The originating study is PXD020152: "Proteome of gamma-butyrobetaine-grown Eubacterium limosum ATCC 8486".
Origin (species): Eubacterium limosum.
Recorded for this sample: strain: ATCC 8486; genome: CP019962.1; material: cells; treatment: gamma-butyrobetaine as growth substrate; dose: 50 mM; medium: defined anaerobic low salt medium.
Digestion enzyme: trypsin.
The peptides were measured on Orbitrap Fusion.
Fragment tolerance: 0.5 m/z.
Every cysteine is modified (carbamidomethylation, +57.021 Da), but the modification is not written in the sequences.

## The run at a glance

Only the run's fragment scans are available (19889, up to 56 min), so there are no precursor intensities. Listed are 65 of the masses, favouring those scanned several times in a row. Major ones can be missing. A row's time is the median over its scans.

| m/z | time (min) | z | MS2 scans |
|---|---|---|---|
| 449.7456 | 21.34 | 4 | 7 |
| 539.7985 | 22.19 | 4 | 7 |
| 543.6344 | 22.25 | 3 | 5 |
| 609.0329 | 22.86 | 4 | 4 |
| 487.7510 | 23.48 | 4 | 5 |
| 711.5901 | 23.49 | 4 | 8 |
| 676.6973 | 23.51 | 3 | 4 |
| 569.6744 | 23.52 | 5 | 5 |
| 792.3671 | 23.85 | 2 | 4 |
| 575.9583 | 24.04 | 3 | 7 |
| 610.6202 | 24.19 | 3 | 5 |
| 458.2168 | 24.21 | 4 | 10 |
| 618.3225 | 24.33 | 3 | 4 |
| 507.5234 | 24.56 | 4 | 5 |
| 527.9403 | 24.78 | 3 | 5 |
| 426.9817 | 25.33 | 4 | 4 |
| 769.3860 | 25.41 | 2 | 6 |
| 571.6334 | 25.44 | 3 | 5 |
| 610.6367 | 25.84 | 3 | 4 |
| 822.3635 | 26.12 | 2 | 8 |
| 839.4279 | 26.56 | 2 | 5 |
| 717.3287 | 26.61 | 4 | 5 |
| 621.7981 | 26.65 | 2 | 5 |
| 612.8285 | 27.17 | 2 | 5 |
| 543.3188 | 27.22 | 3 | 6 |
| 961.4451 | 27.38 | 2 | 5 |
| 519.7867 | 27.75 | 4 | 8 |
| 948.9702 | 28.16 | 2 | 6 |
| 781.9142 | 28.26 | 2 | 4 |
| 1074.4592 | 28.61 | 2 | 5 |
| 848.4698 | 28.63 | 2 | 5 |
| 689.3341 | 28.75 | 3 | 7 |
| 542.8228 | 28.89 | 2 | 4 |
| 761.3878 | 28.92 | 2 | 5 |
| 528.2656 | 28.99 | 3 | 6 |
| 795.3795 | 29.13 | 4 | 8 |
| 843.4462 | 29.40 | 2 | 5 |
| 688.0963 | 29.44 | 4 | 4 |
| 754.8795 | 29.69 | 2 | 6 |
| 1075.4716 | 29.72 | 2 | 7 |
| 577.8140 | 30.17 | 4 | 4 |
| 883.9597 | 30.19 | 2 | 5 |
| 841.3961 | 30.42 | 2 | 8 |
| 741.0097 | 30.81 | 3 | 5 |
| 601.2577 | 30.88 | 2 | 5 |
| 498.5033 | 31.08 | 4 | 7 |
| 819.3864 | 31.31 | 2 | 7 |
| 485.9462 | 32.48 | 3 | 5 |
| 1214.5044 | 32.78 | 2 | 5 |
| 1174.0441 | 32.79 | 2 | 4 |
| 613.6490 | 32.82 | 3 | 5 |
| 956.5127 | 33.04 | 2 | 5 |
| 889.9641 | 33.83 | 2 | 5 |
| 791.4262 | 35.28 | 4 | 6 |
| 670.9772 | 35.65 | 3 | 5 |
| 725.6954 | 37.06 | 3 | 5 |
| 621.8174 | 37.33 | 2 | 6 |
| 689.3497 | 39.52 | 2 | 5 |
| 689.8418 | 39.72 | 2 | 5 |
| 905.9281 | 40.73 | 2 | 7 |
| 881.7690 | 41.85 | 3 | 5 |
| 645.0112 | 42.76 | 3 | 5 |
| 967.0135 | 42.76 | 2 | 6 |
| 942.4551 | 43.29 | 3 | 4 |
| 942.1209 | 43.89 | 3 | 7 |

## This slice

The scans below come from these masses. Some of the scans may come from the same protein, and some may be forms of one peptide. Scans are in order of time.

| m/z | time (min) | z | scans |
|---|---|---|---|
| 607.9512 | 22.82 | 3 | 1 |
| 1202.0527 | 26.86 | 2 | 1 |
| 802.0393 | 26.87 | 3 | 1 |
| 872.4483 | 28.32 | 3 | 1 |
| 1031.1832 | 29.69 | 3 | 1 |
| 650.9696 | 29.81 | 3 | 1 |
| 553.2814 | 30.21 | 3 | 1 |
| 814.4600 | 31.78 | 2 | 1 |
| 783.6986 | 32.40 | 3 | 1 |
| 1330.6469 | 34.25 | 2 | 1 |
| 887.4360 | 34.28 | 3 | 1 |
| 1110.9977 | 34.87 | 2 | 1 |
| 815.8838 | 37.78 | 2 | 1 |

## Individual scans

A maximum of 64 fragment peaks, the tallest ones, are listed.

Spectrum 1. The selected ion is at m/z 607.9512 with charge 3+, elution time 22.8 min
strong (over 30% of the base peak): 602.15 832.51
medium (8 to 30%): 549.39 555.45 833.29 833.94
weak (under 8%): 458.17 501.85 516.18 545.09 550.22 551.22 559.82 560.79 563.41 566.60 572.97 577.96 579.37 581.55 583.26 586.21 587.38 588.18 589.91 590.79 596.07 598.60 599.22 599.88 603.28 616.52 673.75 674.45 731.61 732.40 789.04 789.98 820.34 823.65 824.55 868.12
Peptide candidates:
#1 SASDDDLGIEQSEEAKK, probability 90%
Protein: Chaperone protein HtpG (htpG, A0AAC9W1V7)
Matched peaks:
ion	m/z
y15++	832.51
precursor-H2O+++	602.15
y15-H2O+++	549.39
y15+++	555.45
y14++	789.04
y13++	731.61
y12++	673.75

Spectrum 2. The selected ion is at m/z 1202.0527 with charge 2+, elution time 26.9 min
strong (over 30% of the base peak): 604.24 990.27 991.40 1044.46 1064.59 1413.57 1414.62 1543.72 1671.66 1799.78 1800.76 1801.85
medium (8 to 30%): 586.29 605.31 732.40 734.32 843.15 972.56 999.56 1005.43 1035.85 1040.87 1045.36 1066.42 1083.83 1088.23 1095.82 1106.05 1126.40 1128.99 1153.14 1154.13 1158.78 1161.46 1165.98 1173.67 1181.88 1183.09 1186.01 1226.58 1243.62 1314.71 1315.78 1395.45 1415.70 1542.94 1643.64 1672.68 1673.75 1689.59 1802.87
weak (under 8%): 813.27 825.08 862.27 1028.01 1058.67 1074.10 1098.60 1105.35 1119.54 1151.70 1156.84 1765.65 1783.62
Peptide candidates:
#1 TLTPISEEKDEAVEEQPTEEE, probability 99%
Protein: Biotin--acetyl-CoA-carboxylase ligase (B2M23_06160, A0AAC9QSV8)
Matched peaks:
ion	m/z
b16	1799.78
y5	604.24
b13	1413.57
y8	990.27
b16 isotope	1800.76
y8 isotope	991.40
b15	1671.66
y18++	1044.46
y5 isotope	605.31
b15 isotope	1672.68
b11-NH3	1226.58
b9	999.56
y14-H2O or a15	1643.64
y6	732.40
b12	1314.71
b11	1243.62
b20-H2O++	1119.54
y20++	1151.70

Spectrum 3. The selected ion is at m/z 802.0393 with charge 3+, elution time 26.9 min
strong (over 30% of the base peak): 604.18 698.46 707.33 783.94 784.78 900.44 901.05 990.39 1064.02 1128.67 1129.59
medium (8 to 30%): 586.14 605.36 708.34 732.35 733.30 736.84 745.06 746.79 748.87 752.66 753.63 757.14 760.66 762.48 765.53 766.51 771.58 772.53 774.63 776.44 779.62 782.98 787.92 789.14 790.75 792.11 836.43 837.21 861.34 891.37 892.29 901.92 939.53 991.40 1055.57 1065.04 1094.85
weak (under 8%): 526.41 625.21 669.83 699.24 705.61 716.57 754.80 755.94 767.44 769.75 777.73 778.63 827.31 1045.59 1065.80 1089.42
Peptide candidates:
#1 TLTPISEEKDEAVEEQPTEEE isolated at M+1, probability 99%
Protein: Biotin--acetyl-CoA-carboxylase ligase (B2M23_06160, A0AAC9QSV8)
Matched peaks:
ion	m/z
b13++	707.33
b16++	900.44
y8	990.39
b19++	1064.02
y5	604.18
b20++	1128.67
b13-H2O++	698.46
y8 isotope	991.40
b15++	836.43
y6	732.35
y16++	939.53
y5 isotope	605.36
y7	861.34
y19++	1094.85
y6 isotope	733.30
y9	1089.42
b5	526.41

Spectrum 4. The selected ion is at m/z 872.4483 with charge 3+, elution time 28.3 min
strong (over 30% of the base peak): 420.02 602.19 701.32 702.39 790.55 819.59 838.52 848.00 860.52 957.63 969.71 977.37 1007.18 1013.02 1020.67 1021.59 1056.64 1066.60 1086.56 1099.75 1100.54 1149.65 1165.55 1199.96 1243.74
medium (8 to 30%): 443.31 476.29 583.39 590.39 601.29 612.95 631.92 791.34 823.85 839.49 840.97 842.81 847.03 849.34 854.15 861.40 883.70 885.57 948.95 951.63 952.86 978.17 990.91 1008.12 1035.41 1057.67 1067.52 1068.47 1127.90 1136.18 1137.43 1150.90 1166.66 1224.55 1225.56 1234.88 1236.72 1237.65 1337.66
Peptide candidates: not identified

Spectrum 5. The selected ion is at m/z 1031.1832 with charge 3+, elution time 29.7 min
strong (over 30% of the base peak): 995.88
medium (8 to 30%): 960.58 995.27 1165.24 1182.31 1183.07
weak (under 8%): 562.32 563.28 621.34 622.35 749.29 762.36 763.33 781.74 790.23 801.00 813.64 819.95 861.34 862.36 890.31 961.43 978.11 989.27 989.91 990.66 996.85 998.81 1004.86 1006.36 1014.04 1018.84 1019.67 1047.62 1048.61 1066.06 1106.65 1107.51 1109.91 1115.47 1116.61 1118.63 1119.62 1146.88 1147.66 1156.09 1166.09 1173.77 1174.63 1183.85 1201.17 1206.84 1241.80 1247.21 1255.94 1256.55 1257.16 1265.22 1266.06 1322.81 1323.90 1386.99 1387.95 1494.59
Peptide candidates: none found

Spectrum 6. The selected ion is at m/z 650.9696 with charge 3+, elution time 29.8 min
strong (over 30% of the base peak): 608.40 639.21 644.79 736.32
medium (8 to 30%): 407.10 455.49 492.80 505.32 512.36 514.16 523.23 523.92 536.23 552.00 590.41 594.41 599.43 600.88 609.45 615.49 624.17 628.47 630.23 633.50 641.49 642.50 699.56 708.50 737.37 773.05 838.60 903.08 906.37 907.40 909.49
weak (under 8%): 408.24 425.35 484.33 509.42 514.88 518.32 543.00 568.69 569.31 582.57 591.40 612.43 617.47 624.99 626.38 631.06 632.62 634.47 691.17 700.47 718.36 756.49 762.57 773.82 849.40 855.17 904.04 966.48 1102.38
Peptide candidates:
#1 SHPVCFSTEGISLEMEK, probability 99%
Protein: Chaperone protein HtpG (htpG, A0AAC9W1V7)
Matched peaks:
ion	m/z
b11++	608.40
y6	736.32
precursor-H2O+++	644.79
b13-H2O++	699.56
b16++	903.08
y8	906.37
b14++	773.05
b9++	523.23
y4	536.23
b10++	552.00
y6 isotope	737.37
b11-H2O++	599.43
y3	407.10
b13++	708.50
y8 isotope	907.40
b15++	838.60
b9-H2O++	514.16
y10++	568.69
y7	849.40
y11++	612.43
b10	1102.38
y7++	425.35
y6-H2O	718.36

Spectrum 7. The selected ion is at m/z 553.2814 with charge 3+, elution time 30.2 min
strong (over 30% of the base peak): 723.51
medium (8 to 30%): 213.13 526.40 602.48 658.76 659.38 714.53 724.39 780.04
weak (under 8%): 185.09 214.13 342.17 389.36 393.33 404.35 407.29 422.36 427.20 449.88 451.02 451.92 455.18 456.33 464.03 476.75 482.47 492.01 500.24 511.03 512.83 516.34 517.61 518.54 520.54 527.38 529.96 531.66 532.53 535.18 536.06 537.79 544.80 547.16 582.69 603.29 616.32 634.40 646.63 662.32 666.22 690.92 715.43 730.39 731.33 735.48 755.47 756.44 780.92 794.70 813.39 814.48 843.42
Peptide candidates:
#1 VLEIN(+0.98)GSHPVFDAMK, probability 95%
Protein: Chaperone protein HtpG (htpG, A0AAC9W1V7)
Matched peaks:
ion	m/z
y13++	723.51
y11++	602.48
y12++	658.76
b7 or y13-H2O++	714.53
b2	213.13
y14++	780.04
a2	185.09
b3	342.17
b4	455.18
y10++	544.80
b4 isotope	456.33

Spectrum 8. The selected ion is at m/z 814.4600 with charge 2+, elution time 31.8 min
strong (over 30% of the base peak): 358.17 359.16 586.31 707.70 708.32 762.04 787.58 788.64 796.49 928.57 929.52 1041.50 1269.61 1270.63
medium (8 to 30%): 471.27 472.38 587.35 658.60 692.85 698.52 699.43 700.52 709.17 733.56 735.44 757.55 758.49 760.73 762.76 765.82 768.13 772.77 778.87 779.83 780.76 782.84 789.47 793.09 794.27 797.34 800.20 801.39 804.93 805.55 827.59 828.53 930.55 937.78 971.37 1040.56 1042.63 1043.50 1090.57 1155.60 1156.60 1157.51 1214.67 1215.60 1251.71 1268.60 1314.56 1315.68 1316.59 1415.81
Peptide candidates: no confident match

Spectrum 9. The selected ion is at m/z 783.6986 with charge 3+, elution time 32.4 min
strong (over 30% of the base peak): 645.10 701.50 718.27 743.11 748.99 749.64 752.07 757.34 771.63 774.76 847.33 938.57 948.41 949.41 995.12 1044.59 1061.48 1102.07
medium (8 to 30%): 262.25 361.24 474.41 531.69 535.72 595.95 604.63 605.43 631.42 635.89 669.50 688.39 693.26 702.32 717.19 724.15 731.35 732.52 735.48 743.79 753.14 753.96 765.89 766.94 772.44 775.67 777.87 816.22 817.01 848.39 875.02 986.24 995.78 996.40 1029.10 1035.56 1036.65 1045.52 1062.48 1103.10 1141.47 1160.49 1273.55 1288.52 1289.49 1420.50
Peptide candidates:
#1 KYENESFGDAFLTEDEIVDK, probability 99%
Protein: Hydrolase of the HAD superfamily (B2M23_05560, A0AAC9W530)
Matched peaks:
ion	m/z
b18++	1044.59
y8	948.41
b17++	995.12
b19++	1102.07
b13++	752.07
b12++	701.50
y7	847.33
b11++	645.10
y6	718.27
b16++	938.57
y8 isotope	949.41
y9	1061.48
y7 isotope	848.39
b18-H2O++	1035.56
y9 isotope	1062.48
b11	1288.52
precursor-H2O+++	777.87
y3	361.24
b11 isotope	1289.49
y2	262.25
y10++	604.63
b10	1141.47
y4	474.41
y10-H2O++	595.95
y11-H2O++	631.42
b11-H2O++	635.89
b9++	535.72
b14++	816.22

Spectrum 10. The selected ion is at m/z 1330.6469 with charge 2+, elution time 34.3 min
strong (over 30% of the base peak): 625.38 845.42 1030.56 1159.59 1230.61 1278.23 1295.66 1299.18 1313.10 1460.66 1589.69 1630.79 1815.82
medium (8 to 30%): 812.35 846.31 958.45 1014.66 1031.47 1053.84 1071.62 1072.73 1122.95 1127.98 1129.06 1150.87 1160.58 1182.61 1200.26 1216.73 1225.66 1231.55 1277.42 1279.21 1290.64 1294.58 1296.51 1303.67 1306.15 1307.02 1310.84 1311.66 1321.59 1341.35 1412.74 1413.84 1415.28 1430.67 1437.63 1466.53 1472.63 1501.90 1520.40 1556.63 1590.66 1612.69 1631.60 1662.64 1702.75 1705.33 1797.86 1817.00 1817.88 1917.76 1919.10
Peptide candidates:
#1 MVLVGATASQIEETAEGQGYYSTVR, probability 90%
Protein: UDP-N-acetylmuramoylalanine--D-glutamate ligase (murD, A0AAC9QXR6)
Matched peaks:
ion	m/z
y9	1030.56
y7	845.42
y10	1159.59
y14	1589.69
y5	625.38
b18	1815.82
b16	1630.79
y11	1230.61
y13	1460.66
y9 isotope	1031.47
b18-H2O	1797.86
y15	1702.75
b18 isotope	1817.00
b11	1071.62
b14	1430.67
y11 isotope	1231.55
b14-H2O	1412.74
y14 isotope	1590.66
precursor-H2O++	1321.59
b16 isotope	1631.60
b15	1501.90
b9-H2O	812.35
b14-H2O isotope	1413.84
b10	958.45
y17	1917.76
y7 isotope	846.31
b12-H2O	1182.61
b16-H2O	1612.69
b11 isotope	1072.73
y10 isotope	1160.58

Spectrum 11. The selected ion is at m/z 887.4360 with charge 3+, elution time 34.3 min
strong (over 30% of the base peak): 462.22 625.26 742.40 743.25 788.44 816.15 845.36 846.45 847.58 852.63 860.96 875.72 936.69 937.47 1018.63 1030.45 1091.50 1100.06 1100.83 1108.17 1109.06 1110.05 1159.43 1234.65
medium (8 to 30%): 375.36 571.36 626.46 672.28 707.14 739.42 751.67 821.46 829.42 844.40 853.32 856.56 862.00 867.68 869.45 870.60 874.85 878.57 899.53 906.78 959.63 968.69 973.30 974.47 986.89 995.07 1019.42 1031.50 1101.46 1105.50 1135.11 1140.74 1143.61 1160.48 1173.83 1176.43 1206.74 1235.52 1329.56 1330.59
Same neutral mass as scan 10, in a different charge state and at about the same time. Recurring here: scan 10's y5, y7, y9 and y10.
Peptide candidates:
#1 MVLVGATASQIEETAEGQGYYSTVR, probability 99%
Protein: UDP-N-acetylmuramoylalanine--D-glutamate ligase (murD, A0AAC9QXR6)
Matched peaks:
ion	m/z
b21++	1100.06
y7	845.36
y4	462.22
b20++	1018.63
b15-H2O++	742.40
y9	1030.45
b24-H2O++	1234.65
y5	625.26
y7 isotope	846.45
y6	788.44
y10	1159.43
b19++	936.69
b16++	816.15
y9 isotope	1031.50
b22++	1143.61
y5 isotope	626.46
b15++	751.67
b13	1329.56
y8	973.30
y18++	995.07
b6	571.36
y17++	959.63
y10 isotope	1160.48
b17++	844.40
b7	672.28
b13 isotope	1330.59
b18-H2O++	899.53
y8 isotope	974.47

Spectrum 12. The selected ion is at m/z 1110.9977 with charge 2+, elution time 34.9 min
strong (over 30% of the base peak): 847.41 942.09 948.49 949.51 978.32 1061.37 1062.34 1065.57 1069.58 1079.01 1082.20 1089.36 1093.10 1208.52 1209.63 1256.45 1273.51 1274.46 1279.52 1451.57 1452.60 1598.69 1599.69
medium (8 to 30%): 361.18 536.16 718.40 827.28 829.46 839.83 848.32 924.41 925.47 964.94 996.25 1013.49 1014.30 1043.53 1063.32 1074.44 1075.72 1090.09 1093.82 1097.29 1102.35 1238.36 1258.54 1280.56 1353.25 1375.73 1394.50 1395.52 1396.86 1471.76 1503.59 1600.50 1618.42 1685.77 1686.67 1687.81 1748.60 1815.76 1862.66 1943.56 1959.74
Against scan 9, the neutral mass is about 128.09 Da lighter. The peaks in common include that scan's y3, y6, y7, y8 and y9. Moved by the same mass: scan 9's b10 to 1013.49 (b9 here).
Peptide candidates:
#1 YENESFGDAFLTEDEIVDK, probability 99%
Protein: Hydrolase of the HAD superfamily (B2M23_05560, A0AAC9W530)
Matched peaks:
ion	m/z
y13	1451.57
y13 isotope	1452.60
y8	948.49
y9	1061.37
y10	1208.52
y7	847.41
y14	1598.69
y14 isotope	1599.69
y11	1279.52
b11	1273.51
y10 isotope	1209.63
b8	942.09
b11 isotope	1274.46
b11-NH3	1256.45
b9-NH3	996.25
y11 isotope	1280.56
y17++	964.94
y15 isotope	1686.67
y6	718.40
y7-H2O	829.46
b8-H2O	924.41
y12	1394.50
y12 isotope	1395.52
y9-H2O	1043.53
y7 isotope	848.32
b17	1959.74
y15	1685.77
b9	1013.49
b14	1618.42
b7	827.28
b4	536.16
y3	361.18
b13	1503.59

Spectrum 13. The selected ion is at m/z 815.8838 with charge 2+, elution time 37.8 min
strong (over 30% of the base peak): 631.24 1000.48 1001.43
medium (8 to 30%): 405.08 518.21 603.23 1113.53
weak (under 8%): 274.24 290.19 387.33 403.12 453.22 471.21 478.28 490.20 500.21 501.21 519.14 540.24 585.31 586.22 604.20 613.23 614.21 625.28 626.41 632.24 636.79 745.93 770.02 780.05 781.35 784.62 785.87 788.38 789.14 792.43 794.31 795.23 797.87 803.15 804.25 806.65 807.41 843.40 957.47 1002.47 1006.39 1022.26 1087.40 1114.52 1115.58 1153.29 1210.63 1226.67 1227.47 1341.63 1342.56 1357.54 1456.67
Peptide candidates:
#1 CEDLLPDYFGFVR, probability 99%
Protein: Chaperone protein HtpG (htpG, A0AAC9W1V7)
Matched peaks:
ion	m/z
y8	1000.48
y8 isotope	1001.43
b5	631.24
y9	1113.53
b4	518.21
a5	603.23
b3	405.08
b5 isotope	632.24
y9 isotope	1114.52
b5-H2O	613.23
y10	1226.67
y4	478.28
y5	625.28
b8	1006.39
y11	1341.63
a4	490.20
b2	290.19
b4 isotope	519.14
b5-H2O isotope	614.21
y10 isotope	1227.47
y11 isotope	1342.56
y5 isotope	626.41
b11	1357.54

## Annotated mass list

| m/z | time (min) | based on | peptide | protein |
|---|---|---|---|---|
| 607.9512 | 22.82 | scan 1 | SASDDDLGIEQSEEAKK | htpG |
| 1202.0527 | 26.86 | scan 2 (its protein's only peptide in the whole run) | TLTPISEEKDEAVEEQPTEEE | Biotin--acetyl-CoA-carboxylase ligase (A0AAC9QSV8) (rests on one peptide) |
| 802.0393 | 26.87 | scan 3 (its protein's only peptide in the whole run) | TLTPISEEKDEAVEEQPTEEE isolated at M+1 | Biotin--acetyl-CoA-carboxylase ligase (A0AAC9QSV8) (rests on one peptide) |
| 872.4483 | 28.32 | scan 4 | not assigned | - |
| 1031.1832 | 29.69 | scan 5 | not assigned | - |
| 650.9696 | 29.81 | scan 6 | SHPVCFSTEGISLEMEK | htpG |
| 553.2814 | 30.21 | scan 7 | VLEIN(+0.98)GSHPVFDAMK | htpG |
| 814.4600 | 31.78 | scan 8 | not assigned | - |
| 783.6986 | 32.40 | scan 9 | KYENESFGDAFLTEDEIVDK | Hydrolase of the HAD superfamily (A0AAC9W530) |
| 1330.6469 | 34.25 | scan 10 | MVLVGATASQIEETAEGQGYYSTVR | murD |
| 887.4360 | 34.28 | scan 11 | MVLVGATASQIEETAEGQGYYSTVR | murD |
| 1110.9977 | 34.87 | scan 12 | YENESFGDAFLTEDEIVDK | Hydrolase of the HAD superfamily (A0AAC9W530) |
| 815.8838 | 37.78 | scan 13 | CEDLLPDYFGFVR | htpG |

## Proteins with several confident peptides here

- Scans 1, 6, 7 and 13: 4 peptides of Chaperone protein HtpG (htpG, A0AAC9W1V7). These scans cover residues 324-336, 494-510, 545-561 and 577-591 of its 636 residues.
- Scans 9 and 12: 2 peptides of Hydrolase of the HAD superfamily (B2M23_05560, A0AAC9W530). These scans cover residues 50-69 of its 224 residues.